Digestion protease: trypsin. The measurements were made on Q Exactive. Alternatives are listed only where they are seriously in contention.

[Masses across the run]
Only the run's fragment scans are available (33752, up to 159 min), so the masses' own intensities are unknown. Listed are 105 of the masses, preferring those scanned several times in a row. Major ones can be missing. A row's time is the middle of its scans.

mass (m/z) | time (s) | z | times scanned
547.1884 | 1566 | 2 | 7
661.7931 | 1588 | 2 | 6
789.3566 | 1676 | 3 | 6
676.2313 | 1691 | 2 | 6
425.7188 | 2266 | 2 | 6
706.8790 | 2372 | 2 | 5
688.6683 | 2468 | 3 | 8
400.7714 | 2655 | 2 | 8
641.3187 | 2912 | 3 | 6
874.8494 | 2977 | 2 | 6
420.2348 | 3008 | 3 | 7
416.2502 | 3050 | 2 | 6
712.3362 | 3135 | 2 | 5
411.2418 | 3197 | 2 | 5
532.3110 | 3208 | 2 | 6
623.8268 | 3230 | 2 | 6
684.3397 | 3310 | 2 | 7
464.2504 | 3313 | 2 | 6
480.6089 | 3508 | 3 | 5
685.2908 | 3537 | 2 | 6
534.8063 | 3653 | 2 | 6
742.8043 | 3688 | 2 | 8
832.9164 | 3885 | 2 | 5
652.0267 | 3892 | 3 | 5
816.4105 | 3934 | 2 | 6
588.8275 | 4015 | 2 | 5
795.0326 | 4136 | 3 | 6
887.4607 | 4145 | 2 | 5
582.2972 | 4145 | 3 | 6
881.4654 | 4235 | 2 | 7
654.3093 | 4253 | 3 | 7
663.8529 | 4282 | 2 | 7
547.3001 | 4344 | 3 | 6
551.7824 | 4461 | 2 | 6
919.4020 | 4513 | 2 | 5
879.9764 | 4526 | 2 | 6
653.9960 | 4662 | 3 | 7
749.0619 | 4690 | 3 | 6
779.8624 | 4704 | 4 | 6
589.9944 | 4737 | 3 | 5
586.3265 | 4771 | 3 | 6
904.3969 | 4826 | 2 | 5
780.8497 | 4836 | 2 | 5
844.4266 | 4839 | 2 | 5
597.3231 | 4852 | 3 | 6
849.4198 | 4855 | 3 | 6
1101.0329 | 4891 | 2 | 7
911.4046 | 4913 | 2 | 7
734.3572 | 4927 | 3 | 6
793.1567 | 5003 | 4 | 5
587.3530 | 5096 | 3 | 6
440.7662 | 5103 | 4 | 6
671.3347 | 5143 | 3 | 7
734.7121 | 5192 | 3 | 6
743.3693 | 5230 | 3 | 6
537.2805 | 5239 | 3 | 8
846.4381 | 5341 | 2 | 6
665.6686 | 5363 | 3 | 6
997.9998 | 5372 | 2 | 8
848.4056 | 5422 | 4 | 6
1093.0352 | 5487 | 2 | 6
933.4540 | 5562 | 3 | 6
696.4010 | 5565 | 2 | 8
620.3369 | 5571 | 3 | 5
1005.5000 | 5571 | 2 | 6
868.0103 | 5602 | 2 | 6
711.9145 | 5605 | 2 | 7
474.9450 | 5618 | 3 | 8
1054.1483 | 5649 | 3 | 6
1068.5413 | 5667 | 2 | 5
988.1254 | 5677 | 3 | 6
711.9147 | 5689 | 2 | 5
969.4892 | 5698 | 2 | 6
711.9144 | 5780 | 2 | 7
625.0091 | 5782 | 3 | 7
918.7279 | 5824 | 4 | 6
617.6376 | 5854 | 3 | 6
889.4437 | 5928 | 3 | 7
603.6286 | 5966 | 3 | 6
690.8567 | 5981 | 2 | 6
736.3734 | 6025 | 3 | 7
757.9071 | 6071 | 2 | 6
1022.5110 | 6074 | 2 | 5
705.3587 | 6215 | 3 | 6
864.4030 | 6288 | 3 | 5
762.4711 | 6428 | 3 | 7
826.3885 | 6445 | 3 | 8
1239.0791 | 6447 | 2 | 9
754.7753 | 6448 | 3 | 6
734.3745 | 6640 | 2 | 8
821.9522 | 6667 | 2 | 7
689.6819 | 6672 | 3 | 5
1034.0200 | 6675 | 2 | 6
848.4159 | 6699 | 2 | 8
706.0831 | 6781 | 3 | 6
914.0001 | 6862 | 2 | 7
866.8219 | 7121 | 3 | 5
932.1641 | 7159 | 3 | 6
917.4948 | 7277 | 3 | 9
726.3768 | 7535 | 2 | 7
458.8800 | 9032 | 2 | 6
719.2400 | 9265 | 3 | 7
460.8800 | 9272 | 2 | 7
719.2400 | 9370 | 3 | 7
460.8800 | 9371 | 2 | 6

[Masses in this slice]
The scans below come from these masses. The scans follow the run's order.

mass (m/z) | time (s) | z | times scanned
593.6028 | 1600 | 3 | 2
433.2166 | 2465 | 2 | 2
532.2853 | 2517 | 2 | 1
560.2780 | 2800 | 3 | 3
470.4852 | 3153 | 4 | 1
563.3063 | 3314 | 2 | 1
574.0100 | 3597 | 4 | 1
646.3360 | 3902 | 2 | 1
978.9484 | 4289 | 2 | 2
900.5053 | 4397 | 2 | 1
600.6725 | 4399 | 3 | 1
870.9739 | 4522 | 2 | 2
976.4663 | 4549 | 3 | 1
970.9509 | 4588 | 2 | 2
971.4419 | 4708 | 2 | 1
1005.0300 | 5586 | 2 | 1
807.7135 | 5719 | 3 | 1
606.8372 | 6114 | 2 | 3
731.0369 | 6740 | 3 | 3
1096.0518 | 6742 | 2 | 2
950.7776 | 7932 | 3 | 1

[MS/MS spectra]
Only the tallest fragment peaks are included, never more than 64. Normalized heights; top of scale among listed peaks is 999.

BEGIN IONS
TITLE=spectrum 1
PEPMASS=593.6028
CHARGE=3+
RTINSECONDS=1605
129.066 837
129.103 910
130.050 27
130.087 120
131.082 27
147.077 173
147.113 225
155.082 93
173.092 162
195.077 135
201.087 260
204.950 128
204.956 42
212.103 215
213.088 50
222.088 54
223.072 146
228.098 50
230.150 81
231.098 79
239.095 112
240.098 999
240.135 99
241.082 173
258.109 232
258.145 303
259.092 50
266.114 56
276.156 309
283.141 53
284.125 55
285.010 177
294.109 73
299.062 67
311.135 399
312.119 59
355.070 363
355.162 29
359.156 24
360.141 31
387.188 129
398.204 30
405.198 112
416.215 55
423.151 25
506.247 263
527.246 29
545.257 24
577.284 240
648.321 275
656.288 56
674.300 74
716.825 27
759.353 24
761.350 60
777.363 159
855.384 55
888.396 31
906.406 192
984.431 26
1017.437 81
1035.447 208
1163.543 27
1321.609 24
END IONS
Labelled peaks:
mz,ion
129.103,y1-H2O
130.087,y1-NH3
147.113,y1
155.082,internal AT-H2O
173.092,internal AT
201.087,internal AE
213.088,internal TE-H2O
230.150,internal TK
231.098,internal TE
240.098,b2-H2O
241.082,b2-NH3
258.109,b2
258.145,y2-H2O
259.092,internal EE
276.156,y2
311.135,b3-H2O
312.119,b3-NH3
359.156,internal AEGT
360.141,internal TEE
387.188,y3-H2O
405.198,y3
416.215,internal EGTK
506.247,y4
577.284,y5
648.321,y6
716.825,y13-H2O^2+
759.353,y7-H2O
761.350,y14^2+
777.363,y7
855.384,b8-H2O
888.396,y8-H2O
906.406,y8
984.431,b9-H2O
1017.437,y9-H2O
1035.447,y9
1163.543,y10
1321.609,y12
Best candidate: EQAEGTKEEEAATEEK
Chance of being right: 99%

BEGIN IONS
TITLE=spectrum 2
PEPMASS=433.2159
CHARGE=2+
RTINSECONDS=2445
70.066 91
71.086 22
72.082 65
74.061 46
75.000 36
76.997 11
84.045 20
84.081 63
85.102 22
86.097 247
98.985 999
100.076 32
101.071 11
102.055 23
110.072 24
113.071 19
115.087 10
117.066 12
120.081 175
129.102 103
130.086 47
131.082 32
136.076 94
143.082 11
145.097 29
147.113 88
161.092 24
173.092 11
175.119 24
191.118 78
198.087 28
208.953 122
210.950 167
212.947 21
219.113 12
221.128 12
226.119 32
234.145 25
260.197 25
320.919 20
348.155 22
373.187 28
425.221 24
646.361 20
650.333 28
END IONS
Labelled peaks:
mz,ion
70.066,imm P
84.045,imm Q-NH3
84.081,imm K-NH3
101.071,imm Q
117.066,a2
120.081,imm F
129.102,y1-H2O
130.086,y1-NH3
147.113,y1
198.087,b3-H2O
425.221,y3
650.333,y5
Best candidate: GSAPQFMK
Chance of being right: 45%
Competing matches: another sequence or form, probability 55%

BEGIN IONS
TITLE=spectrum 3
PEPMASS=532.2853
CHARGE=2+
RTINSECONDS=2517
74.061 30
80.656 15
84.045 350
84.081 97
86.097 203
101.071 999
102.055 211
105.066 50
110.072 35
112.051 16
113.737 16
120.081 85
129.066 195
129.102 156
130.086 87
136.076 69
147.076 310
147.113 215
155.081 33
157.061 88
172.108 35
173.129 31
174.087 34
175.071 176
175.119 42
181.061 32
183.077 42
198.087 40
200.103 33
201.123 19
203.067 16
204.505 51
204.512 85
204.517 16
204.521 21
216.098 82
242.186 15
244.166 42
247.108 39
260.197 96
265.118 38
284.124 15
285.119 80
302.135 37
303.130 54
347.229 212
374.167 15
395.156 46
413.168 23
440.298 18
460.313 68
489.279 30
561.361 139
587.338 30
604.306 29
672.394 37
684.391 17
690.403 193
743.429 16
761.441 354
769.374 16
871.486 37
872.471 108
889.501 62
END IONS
Labelled peaks:
mz,ion
74.061,imm T
84.045,imm E-H2O
84.081,imm K-NH3
86.097,imm L/I
101.071,imm Q
102.055,imm E
129.102,y1-H2O
130.086,y1-NH3
147.076,a2
147.113,y1
157.061,b2-H2O
172.108,internal QA-CO
173.129,internal LS-CO
175.071,b2
198.087,internal SQ-H2O
200.103,internal QA
201.123,internal LS
216.098,internal SQ
242.186,y2-H2O
260.197,y2
284.124,internal AET-H2O
285.119,b3-H2O
302.135,internal AET
303.130,b3
347.229,y3
374.167,b4
460.313,y4
561.361,y5
672.394,y6-H2O
690.403,y6
743.429,y7-H2O
761.441,y7
871.486,y8-H2O
872.471,y8-NH3
889.501,y8
Best candidate: SSQAETLSLK
Chance of being right: 99%

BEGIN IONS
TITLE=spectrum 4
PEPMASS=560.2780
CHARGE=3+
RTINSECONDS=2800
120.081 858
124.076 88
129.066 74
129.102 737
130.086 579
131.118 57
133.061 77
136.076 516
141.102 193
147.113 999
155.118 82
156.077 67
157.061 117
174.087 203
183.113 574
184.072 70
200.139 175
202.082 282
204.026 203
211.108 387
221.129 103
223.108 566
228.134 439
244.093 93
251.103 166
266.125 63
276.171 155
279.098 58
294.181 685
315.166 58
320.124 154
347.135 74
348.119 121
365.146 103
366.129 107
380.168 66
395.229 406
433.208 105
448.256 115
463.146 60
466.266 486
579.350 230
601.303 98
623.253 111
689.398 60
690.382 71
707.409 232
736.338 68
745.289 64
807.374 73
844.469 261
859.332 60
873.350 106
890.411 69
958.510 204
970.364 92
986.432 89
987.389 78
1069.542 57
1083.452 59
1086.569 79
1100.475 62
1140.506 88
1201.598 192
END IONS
Labelled peaks:
mz,ion
120.081,imm F
129.102,y1-H2O
130.086,y1-NH3
136.076,imm Y
147.113,y1
174.087,internal NS-CO
184.072,internal NS-H2O
200.139,a2
202.082,internal NS
211.108,b2-NH3
223.108,internal SY-CO
228.134,b2
244.093,internal DQ
251.103,internal SY
266.125,internal HQ
276.171,y2-H2O
279.098,internal YD
294.181,y2
315.166,b3
347.135,internal NSY-H2O
348.119,internal SYD-H2O
365.146,internal NSY
366.129,internal SYD
380.168,internal QNH
395.229,y3
448.256,y4-H2O
466.266,y4
579.350,y5
601.303,y10^2+
689.398,y6-H2O
690.382,y6-NH3
707.409,y6
844.469,y7
958.510,y8
1069.542,y9-NH3
1083.452,b9-NH3
1086.569,y9
1100.475,b9
1201.598,y10
Best candidate: INSYDQNHQIATFK
Chance of being right: 99%

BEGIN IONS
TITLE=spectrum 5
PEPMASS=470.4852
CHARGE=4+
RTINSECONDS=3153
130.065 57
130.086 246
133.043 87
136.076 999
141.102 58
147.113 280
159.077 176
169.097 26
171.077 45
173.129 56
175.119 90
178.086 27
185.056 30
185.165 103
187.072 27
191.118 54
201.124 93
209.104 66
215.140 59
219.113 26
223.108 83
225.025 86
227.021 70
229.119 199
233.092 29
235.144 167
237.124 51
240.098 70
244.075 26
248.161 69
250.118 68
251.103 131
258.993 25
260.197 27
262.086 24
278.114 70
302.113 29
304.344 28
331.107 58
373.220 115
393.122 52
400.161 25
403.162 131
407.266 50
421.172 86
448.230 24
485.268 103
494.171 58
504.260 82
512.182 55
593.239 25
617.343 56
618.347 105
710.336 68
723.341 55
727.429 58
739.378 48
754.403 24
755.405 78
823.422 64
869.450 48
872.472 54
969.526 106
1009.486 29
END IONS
Labelled peaks:
mz,ion
130.086,y1-NH3
133.043,imm C(cam)
136.076,imm Y
141.102,internal AP-CO
147.113,y1
159.077,internal DA-CO
169.097,internal AP
173.129,internal TV-CO
187.072,internal DA
201.124,internal TV
223.108,a2
229.119,internal ID
233.092,b2-H2O
244.075,internal C[+57.0215]T-H2O
251.103,b2
260.197,y2
262.086,internal C[+57.0215]T
393.122,b3-H2O
407.266,y3
485.268,y8^2+
494.171,b4-H2O
512.182,b4
593.239,b5-H2O
710.336,internal PGHRDF
872.472,y7
969.526,y8
Best candidate: YSC[+57.0215]TVIDAPGHRDFIK
Chance of being right: 90%

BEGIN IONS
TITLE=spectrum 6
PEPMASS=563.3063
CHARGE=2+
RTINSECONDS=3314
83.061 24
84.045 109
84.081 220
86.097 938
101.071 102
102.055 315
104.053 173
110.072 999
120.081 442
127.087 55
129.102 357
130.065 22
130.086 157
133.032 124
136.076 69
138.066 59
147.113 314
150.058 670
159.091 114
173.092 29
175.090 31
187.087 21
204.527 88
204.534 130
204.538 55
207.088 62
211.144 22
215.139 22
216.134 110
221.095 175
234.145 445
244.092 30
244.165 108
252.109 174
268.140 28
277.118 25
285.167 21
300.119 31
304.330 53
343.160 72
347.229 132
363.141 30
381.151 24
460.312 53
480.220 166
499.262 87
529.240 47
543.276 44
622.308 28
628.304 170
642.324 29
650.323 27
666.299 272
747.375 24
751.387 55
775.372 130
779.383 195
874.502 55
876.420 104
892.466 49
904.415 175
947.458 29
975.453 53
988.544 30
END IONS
Labelled peaks:
mz,ion
84.045,imm E-H2O
84.081,imm K-NH3
86.097,imm L/I
102.055,imm E
110.072,imm H
129.102,y1-H2O
130.086,y1-NH3
147.113,y1
159.091,imm W
216.134,y2-H2O
234.145,y2
244.092,internal NE
252.109,b2
343.160,internal NEV
347.229,y3
363.141,b3-H2O
381.151,b3
460.312,y4
480.220,b4
529.240,internal NEVW
666.299,b5
751.387,a6
779.383,b6
874.502,y7
892.466,b7
988.544,y8
Best candidate: HNEVWIISK
Chance of being right: 99%
Further peaks fit a co-eluting peptide: QRVDEFEAM, 2+, precursor 562.76. Ions: y1 150.058, y2 221.095, b2 285.167, b4 499.262, b5 628.304, b6 775.372, b7 904.415, b8 975.453

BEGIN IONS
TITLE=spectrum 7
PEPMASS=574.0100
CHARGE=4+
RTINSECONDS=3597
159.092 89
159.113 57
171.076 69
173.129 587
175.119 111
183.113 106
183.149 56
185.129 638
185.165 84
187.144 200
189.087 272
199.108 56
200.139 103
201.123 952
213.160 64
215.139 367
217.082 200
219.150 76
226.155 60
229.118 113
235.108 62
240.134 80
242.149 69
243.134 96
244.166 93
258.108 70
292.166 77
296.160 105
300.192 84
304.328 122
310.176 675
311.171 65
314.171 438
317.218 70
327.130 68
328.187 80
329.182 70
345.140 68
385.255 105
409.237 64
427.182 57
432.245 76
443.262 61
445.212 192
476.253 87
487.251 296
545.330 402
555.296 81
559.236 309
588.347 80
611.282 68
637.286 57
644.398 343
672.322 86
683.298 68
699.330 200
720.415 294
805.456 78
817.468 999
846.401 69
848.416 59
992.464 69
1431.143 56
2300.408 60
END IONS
Labelled peaks:
mz,ion
159.092,imm W
183.113,b2-NH3
200.139,b2
292.166,y2-H2O
310.176,y2
311.171,b3-H2O
329.182,b3
427.182,b4-NH3
559.236,b5
611.282,y4
672.322,b6
992.464,y7
Best candidate: AKEDDLTTEC[+57.0215]HHMLWDYK selected as M+1
Chance of being right: 90%

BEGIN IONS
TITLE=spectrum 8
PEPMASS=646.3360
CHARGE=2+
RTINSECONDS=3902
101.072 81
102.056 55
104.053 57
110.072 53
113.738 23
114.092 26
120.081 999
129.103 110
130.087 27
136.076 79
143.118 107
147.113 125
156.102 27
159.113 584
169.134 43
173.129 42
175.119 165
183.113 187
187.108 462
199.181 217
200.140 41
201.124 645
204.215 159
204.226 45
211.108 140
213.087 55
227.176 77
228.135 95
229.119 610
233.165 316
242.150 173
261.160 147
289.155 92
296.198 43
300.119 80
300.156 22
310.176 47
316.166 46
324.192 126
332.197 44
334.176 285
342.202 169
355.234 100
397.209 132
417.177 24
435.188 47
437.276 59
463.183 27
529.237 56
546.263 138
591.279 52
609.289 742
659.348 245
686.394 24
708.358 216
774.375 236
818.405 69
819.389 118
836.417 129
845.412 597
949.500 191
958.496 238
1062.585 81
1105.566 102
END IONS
Labelled peaks:
mz,ion
101.072,imm Q
102.056,imm E
120.081,imm F
159.113,a2
175.119,y1
187.108,b2
300.156,internal LAD
316.166,b3-H2O
332.197,internal FLA
334.176,b3
529.237,y4-NH3
546.263,y4
659.348,y5
774.375,y6
845.412,y7
958.496,y8
1105.566,y9
Best candidate: SVFLADINQER
Chance of being right: 99%
Further peaks fit a co-eluting peptide: EVIIQVPDSYK, 2+, precursor 645.85. Ions: y1 147.113, b2 229.119, y2 310.176, b3 342.202, y3 397.209, y5 609.289, y6 708.358, y7 836.417, y8 949.500, y9 1062.585

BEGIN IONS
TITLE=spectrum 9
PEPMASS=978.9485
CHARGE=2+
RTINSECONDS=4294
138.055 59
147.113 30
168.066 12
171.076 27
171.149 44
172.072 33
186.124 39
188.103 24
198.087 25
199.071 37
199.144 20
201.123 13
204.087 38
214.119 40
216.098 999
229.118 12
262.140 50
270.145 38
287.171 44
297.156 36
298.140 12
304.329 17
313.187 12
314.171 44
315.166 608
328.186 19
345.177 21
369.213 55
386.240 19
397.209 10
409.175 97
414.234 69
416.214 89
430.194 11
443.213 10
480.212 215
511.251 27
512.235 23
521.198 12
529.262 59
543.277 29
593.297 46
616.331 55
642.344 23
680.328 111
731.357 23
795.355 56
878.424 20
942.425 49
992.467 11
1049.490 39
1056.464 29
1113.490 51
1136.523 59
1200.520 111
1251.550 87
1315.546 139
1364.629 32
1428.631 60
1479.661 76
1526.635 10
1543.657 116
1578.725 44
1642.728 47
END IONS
Labelled peaks:
mz,ion
147.113,y1
171.149,internal VV-CO
172.072,internal GN
186.124,internal NV-CO
188.103,a2
198.087,b2-H2O
199.071,b2-NH3
199.144,internal VV
201.123,internal SI
214.119,internal NV
216.098,b2
229.118,internal DL
262.140,y2
287.171,a3
297.156,b3-H2O
298.140,b3-NH3
313.187,internal NVV
314.171,internal VVD
315.166,b3
328.186,internal VDL
345.177,y3-CH4SO
386.240,a4
397.209,b4-NH3
409.175,y3
414.234,b4
416.214,y4-CH4SO
443.213,internal VDLD
480.212,y4
511.251,b5-H2O
512.235,b5-NH3
529.262,b5
593.297,y5
616.331,y6-CH4SO
642.344,b6
680.328,y6
731.357,y7-CH4SO
795.355,y7
878.424,y8-CH4SO
942.425,y8
992.467,y9-CH4SO
1049.490,y10-CH4SO
1056.464,y9
1113.490,y10
1136.523,y11-CH4SO
1200.520,y11
1251.550,y12-CH4SO
1315.546,y12
1364.629,y13-CH4SO
1428.631,y13
1479.661,y14-CH4SO
1526.635,y14-NH3
1543.657,y14
1578.725,y15-CH4SO
1642.728,y15
Best candidate: TNVVDLDSGNFDSIAM[+15.9949]DK
Chance of being right: 99%

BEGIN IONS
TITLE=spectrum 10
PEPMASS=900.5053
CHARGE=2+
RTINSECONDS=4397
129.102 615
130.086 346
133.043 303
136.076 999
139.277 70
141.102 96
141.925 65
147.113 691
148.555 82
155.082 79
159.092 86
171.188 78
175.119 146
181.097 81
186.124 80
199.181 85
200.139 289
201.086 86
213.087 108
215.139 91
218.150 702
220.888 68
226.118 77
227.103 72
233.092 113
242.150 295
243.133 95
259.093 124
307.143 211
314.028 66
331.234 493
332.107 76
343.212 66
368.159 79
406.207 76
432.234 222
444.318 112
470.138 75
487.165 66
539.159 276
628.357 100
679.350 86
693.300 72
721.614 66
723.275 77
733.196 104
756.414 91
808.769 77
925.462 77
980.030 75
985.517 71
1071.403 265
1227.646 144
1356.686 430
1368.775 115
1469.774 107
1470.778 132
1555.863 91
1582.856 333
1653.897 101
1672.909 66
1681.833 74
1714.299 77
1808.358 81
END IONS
Labelled peaks:
mz,ion
129.102,y1-H2O
130.086,y1-NH3
147.113,y1
200.139,y2-H2O
218.150,y2
331.234,y3
432.234,b3
444.318,y4
628.357,b5
756.414,b6
985.517,b9
1227.646,b11
1356.686,b12
1368.775,y13
1469.774,b13
1470.778,b13 iso1
1582.856,b14
1653.897,b15
Best candidate: FQRPVQGATLEEILAK
Chance of being right: 99%

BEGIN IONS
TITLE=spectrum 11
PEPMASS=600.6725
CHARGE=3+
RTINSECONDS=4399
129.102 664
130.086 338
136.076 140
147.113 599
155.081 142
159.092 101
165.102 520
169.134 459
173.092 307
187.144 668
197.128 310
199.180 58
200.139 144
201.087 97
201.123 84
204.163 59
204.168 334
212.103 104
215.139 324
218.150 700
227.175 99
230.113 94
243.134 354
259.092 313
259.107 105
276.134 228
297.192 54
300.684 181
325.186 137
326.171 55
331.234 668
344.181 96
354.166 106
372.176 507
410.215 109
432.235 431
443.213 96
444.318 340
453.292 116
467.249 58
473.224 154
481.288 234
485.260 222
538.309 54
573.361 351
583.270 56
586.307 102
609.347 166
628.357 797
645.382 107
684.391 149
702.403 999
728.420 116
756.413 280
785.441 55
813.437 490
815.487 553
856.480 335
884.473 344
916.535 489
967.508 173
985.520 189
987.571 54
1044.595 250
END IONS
The same neutral mass as scan 10, in a different charge state and at about the same time. The peaks in common include that scan's b3, b5, b6, b9, y1, y2, y3 and y4.
Labelled peaks:
mz,ion
129.102,y1-H2O
130.086,y1-NH3
147.113,y1
155.081,internal AT-H2O
169.134,internal PV-CO
173.092,internal AT
187.144,internal TL-CO
197.128,internal PV
199.180,internal IL-CO
200.139,y2-H2O
201.123,y2-NH3
212.103,internal GAT-H2O
215.139,internal TL
218.150,y2
227.175,internal IL
230.113,internal GAT
243.134,internal LE
259.092,internal EE
259.107,b2-NH3
276.134,b2
325.186,internal PVQ
326.171,internal TLE-H2O
331.234,y3
344.181,internal TLE
354.166,internal LEE-H2O
372.176,internal LEE
432.235,b3
444.318,y4
473.224,internal TLEE
481.288,internal QRPV
485.260,internal LEEI
573.361,y5
628.357,b5
684.391,y6-H2O
702.403,y6
728.420,a6
756.413,b6
785.441,a7
813.437,b7
815.487,y7
856.480,a8
884.473,b8
916.535,y8
967.508,b9-H2O
985.520,b9
987.571,y9
1044.595,y10
Best candidate: FQRPVQGATLEEILAK
Chance of being right: 99%

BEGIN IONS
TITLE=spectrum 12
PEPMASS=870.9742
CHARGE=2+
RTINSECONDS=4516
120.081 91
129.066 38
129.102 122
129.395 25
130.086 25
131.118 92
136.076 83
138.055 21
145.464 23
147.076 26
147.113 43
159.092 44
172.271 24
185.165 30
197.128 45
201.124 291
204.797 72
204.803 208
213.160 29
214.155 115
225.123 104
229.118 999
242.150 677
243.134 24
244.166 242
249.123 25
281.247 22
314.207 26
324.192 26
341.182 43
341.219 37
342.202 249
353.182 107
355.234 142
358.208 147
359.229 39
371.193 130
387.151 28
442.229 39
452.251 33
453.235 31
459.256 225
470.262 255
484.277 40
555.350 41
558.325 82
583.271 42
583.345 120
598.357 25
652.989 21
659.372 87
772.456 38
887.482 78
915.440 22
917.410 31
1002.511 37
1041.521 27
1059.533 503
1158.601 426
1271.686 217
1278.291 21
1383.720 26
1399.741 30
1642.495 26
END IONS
Labelled peaks:
mz,ion
129.102,y1-H2O
130.086,y1-NH3
147.113,y1
185.165,internal IV-CO
201.124,a2
213.160,internal IV
214.155,internal IQ-CO
225.123,internal EI-H2O
229.118,b2
242.150,internal IQ
243.134,internal EI
244.166,y2
314.207,a3
324.192,b3-H2O
341.182,y3-NH3
341.219,internal QIV
342.202,b3
353.182,internal EIQ-H2O
355.234,internal IQI
358.208,y3
371.193,internal EIQ
387.151,internal VGDD
442.229,y4-NH3
452.251,b4-H2O
453.235,b4-NH3
459.256,y4
470.262,b4
484.277,internal EIQI
555.350,a5
558.325,y5
583.345,b5
659.372,y6
772.456,y7
887.482,y8
1002.511,y9
1041.521,y10-H2O
1059.533,y10
1158.601,y11
1271.686,y12
1399.741,y13
Best candidate: VEIQIVGDDLTVTNPK
Chance of being right: 99%

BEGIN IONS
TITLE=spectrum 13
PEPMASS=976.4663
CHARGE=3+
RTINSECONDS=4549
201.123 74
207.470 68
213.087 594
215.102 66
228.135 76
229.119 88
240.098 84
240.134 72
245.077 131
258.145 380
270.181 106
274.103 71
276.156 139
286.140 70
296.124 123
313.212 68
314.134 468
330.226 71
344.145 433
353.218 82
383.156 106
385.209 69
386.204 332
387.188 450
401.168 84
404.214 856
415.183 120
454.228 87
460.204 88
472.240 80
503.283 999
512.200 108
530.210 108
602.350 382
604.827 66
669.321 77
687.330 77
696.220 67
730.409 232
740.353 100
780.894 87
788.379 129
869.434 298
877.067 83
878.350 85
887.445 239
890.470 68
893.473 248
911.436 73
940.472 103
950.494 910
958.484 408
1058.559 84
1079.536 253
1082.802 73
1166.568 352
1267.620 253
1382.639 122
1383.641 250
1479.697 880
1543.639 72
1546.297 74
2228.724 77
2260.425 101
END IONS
Labelled peaks:
mz,ion
201.123,internal SL
213.087,internal PD
215.102,internal VD
228.135,internal QV
229.119,internal VE
245.077,internal ED
258.145,y2-H2O
270.181,b3
274.103,internal SEG
276.156,y2
296.124,internal PDT-H2O
314.134,internal PDT
344.145,internal VED
385.209,b4
386.204,y3-H2O
387.188,y3-NH3
401.168,internal PDTS
404.214,y3
415.183,internal AVED
454.228,b5-H2O
472.240,b5
503.283,y4
530.210,internal PDTSE
602.350,y5
669.321,b7-H2O
687.330,b7
730.409,y6
740.353,y13^2+
869.434,b9-H2O
887.445,b9
893.473,y7
940.472,b10-H2O
950.494,y8
958.484,b10
1079.536,y9
1166.568,y10
1267.620,y11
1382.639,y12
1479.697,y13
Best candidate: AVVDSSQSLAVEDFPDTSEGYQVVQEK
Chance of being right: 99%

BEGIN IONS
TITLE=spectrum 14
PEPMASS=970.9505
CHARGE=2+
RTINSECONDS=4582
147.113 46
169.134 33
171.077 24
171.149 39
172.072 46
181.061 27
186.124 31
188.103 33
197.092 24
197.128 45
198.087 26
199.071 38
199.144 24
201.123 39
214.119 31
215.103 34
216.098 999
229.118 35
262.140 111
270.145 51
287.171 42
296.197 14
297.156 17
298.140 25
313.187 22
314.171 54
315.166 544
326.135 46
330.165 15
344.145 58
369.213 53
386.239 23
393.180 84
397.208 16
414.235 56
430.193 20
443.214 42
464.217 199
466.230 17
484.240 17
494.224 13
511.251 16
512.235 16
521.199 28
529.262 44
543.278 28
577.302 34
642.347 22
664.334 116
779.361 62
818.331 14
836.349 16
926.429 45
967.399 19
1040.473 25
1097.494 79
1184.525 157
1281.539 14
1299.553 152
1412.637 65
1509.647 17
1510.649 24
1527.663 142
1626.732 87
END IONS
Relative to scan 9, the neutral mass is about 16.00 Da lighter. Recurring here: that scan's b2, b3, b4, b5, b6, y1 and y2. Shifted by that mass: that scan's y3 to 393.180, y4 to 464.217, y5 to 577.302, y6 to 664.334, y7 to 779.361.
Labelled peaks:
mz,ion
147.113,y1
171.149,internal VV-CO
172.072,internal GN
186.124,internal NV-CO
188.103,a2
198.087,b2-H2O
199.071,b2-NH3
199.144,internal VV
201.123,internal SI
214.119,internal NV
215.103,internal VD
216.098,b2
229.118,internal DL
262.140,y2
287.171,a3
297.156,b3-H2O
298.140,b3-NH3
313.187,internal NVV
314.171,internal VVD
315.166,b3
344.145,internal DLD
386.239,a4
393.180,y3
397.208,b4-NH3
414.235,b4
443.214,internal VDLD
464.217,y4
511.251,b5-H2O
512.235,b5-NH3
529.262,b5
577.302,y5
642.347,b6
664.334,y6
779.361,y7
926.429,y8
1040.473,y9
1097.494,y10
1184.525,y11
1281.539,y12-H2O
1299.553,y12
1412.637,y13
1509.647,y14-H2O
1510.649,y14-NH3
1527.663,y14
1626.732,y15
Best candidate: TNVVDLDSGNFDSIAMDK
Chance of being right: 99%

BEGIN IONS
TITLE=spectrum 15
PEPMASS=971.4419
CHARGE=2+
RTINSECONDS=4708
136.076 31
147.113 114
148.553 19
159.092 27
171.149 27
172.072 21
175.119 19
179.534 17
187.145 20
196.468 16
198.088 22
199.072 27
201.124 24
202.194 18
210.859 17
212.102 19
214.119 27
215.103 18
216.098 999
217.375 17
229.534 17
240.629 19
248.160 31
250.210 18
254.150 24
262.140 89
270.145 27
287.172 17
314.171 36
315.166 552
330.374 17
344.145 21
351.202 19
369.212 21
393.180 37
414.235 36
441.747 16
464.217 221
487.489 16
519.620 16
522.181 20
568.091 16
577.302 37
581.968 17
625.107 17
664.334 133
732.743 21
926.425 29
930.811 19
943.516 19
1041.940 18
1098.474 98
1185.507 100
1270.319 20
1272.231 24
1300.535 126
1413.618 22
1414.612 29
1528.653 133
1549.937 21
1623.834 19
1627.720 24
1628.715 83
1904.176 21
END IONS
Relative to scan 14, this peptide measures about 0.98 Da heavier. Shared peaks include scan 14's b4, y1, y2, y3, y4, y5, y6 and y8. Moved by the same mass: scan 14's y10 to 1098.474, y11 to 1185.507, y12 to 1300.535, y13 to 1413.618, y14 to 1528.653.
Labelled peaks:
mz,ion
147.113,y1
198.088,b2-H2O
199.072,b2-NH3
201.124,internal SI
214.119,internal NV
215.103,internal VD
216.098,b2
262.140,y2
287.172,a3
314.171,internal VVD
315.166,b3
344.145,internal DLD
393.180,y3
414.235,b4
464.217,y4
577.302,y5
664.334,y6
926.425,y8
1098.474,y10
1185.507,y11
1300.535,y12
1413.618,y13
1414.612,y13 iso1
1528.653,y14
1627.720,y15
Best candidate: TNVVDLDSGN[+0.9840]FDSIAMDK
Chance of being right: 95%

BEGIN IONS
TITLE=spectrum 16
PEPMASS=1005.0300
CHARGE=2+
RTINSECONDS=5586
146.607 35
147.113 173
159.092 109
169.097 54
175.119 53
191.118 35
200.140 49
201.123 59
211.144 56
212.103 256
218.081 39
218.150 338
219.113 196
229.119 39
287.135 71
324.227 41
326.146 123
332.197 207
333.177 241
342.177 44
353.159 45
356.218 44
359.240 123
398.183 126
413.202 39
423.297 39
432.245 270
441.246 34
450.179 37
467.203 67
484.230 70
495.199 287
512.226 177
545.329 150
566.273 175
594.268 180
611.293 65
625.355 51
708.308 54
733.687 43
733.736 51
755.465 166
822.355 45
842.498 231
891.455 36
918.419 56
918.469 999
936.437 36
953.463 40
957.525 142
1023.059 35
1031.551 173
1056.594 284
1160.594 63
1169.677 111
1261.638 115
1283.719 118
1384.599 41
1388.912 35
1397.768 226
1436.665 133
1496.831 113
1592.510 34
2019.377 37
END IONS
Labelled peaks:
mz,ion
147.113,y1
159.092,imm W
200.140,y2-H2O
201.123,y2-NH3
211.144,internal PI
212.103,b3
218.150,y2
324.227,internal PII
326.146,b4
333.177,y3
342.177,internal NNI
398.183,internal PNW
413.202,internal DSPI
423.297,internal PIIV
432.245,y4
441.246,internal VNNI
484.230,a5
495.199,b5-NH3
512.226,b5
545.329,y5
594.268,b6-NH3
611.293,b6
708.308,b7-NH3
755.465,y7
822.355,b8-NH3
842.498,y8
957.525,y9
1056.594,y10
1169.677,y11
1283.719,y12
1397.768,y13
1496.831,y14
Best candidate: GGPNWVNNIVDSPIIVDAK selected as M+1
Chance of being right: 99%

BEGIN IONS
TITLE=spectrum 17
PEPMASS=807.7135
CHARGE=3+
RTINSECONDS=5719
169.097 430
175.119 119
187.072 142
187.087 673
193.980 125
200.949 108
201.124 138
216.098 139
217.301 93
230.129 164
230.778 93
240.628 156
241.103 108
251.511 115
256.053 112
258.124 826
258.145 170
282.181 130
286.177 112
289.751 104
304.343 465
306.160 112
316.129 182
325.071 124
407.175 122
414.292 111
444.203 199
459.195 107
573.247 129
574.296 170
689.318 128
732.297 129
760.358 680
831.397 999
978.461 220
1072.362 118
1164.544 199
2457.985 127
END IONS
Labelled peaks:
mz,ion
169.097,internal PA
187.072,internal GE
216.098,internal SQ
230.129,a2
258.124,b2
258.145,y2-NH3
282.181,internal PAL
286.177,internal ALT
316.129,internal WE
444.203,b3
573.247,b4
574.296,y5
760.358,y7
831.397,y8
978.461,y9
1164.544,y10
Best candidate: AWWEPALTSSQWFAGENGQQK
Chance of being right: 90%

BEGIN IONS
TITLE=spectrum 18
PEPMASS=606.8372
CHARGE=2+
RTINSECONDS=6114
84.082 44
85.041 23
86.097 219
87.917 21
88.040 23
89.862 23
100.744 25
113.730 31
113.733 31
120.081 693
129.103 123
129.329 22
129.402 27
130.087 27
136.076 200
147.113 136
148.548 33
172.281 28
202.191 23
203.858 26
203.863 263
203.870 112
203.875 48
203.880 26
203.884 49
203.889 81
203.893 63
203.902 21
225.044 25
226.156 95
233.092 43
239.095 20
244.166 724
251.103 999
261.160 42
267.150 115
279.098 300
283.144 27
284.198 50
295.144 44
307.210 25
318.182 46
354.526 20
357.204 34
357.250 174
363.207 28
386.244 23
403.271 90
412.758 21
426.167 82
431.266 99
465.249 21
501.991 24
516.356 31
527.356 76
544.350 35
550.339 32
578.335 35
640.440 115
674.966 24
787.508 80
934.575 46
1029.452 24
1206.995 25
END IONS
Labelled peaks:
mz,ion
84.082,imm K-NH3
86.097,imm L/I
88.040,a1
120.081,imm F
129.103,y1-H2O
130.087,y1-NH3
136.076,imm Y
147.113,y1
226.156,y2-H2O
244.166,y2
251.103,a2
261.160,internal FL
267.150,internal FF-CO
279.098,b2
284.198,internal LGI
295.144,internal FF
318.182,internal FLG
357.250,y3
426.167,b3
431.266,internal FLGI
465.249,internal FFLG
527.356,y5
640.440,y6
787.508,y7
934.575,y8
Best candidate: DYFFLGIIPK
Chance of being right: 99%

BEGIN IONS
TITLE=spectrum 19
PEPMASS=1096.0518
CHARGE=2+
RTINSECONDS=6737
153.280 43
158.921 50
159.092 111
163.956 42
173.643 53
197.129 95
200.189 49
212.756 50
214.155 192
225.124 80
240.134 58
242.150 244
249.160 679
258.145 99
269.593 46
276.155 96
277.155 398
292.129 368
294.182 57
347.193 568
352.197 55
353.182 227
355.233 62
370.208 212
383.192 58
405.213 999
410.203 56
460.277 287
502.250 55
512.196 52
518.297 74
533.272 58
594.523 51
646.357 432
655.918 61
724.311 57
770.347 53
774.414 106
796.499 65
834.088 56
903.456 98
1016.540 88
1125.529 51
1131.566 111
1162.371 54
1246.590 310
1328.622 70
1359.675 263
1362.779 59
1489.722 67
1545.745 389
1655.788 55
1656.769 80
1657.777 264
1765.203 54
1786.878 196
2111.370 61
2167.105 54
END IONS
Labelled peaks:
mz,ion
159.092,imm W
214.155,internal QL-CO
242.150,internal QL
249.160,a2
258.145,y2-H2O
276.155,y2
277.155,b2
292.129,internal YQ
347.193,y3
370.208,internal QLQ
405.213,b3
460.277,y4
518.297,b4
533.272,internal YQLQ
646.357,b5
774.414,y6
903.456,y7
1016.540,y8
1131.566,y9
1246.590,y10
1359.675,y11
1545.745,b13
1655.788,y14-H2O
1656.769,y14-NH3
1786.878,y15
Best candidate: LYQLQGEIDDLEQWIAEK
Chance of being right: 99%

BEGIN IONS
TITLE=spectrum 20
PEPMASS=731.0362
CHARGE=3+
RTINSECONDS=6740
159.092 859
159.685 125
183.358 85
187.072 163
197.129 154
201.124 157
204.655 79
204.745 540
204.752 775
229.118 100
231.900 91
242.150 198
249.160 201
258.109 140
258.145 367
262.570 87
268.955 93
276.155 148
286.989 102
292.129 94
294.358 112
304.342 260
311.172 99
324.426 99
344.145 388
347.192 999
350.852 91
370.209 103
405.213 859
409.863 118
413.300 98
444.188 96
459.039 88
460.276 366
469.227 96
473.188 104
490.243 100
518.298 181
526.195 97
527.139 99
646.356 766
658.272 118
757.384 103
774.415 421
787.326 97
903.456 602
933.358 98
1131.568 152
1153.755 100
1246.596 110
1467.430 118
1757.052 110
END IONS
The same neutral mass as scan 19, at another charge and at about the same time. Recurring here: that scan's b5, y2, y3, y4, y6, y7, y9 and y10.
Labelled peaks:
mz,ion
159.092,imm W
187.072,internal GE
201.124,internal ID-CO
229.118,internal ID
242.150,internal QL
249.160,a2
258.109,internal EQ
258.145,y2-H2O
276.155,y2
292.129,internal YQ
344.145,internal IDD
347.192,y3
370.209,internal QLQ
405.213,b3
444.188,internal EQW
460.276,y4
473.188,internal EIDD
518.298,b4
646.356,b5
757.384,y6-NH3
774.415,y6
903.456,y7
1131.568,y9
1246.596,y10
Best candidate: LYQLQGEIDDLEQWIAEK
Chance of being right: 99%

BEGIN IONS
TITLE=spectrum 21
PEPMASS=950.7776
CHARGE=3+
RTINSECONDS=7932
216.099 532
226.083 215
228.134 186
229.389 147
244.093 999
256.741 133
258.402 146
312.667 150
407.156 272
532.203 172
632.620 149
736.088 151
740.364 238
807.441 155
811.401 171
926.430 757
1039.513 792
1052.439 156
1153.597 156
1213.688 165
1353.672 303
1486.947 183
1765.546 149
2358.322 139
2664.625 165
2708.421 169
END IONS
Labelled peaks:
mz,ion
216.099,a2
226.083,b2-H2O
228.134,internal QV
244.093,b2
407.156,b3
740.364,y6
811.401,y7
926.430,y8
1039.513,y9
1353.672,y12
Best candidate: NEYSAAYN[+0.9840]LQDQVNSLIDAFSEMVK
Chance of being right: 60%
Competing matches: NEYSAAYNLQ[+0.9840]DQVNSLIDAFSEMVK, probability 15%; NEYSAAYNLQDQ[+0.9840]VNSLIDAFSEMVK, probability 15%; another sequence or form, probability 10%

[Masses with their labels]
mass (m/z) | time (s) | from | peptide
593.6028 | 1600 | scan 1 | EQAEGTKEEEAATEEK
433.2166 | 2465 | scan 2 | GSAPQFMK (only a guess)
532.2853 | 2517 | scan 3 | SSQAETLSLK
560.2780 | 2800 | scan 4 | INSYDQNHQIATFK
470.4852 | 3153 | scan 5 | YSC[+57.0215]TVIDAPGHRDFIK
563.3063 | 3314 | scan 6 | HNEVWIISK
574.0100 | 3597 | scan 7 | AKEDDLTTEC[+57.0215]HHMLWDYK selected as M+1
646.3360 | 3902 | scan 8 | SVFLADINQER
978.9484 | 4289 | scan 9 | TNVVDLDSGNFDSIAM[+15.9949]DK
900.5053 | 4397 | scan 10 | FQRPVQGATLEEILAK
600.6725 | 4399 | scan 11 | FQRPVQGATLEEILAK
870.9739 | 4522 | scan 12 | VEIQIVGDDLTVTNPK
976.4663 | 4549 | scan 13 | AVVDSSQSLAVEDFPDTSEGYQVVQEK
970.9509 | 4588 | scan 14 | TNVVDLDSGNFDSIAMDK
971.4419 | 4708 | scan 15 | TNVVDLDSGN[+0.9840]FDSIAMDK
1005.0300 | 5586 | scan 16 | GGPNWVNNIVDSPIIVDAK selected as M+1
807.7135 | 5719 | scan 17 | AWWEPALTSSQWFAGENGQQK
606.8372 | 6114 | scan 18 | DYFFLGIIPK
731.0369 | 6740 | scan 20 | LYQLQGEIDDLEQWIAEK
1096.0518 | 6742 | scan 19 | LYQLQGEIDDLEQWIAEK
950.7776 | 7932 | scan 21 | NEYSAAYN[+0.9840]LQDQVNSLIDAFSEMVK (uncertain)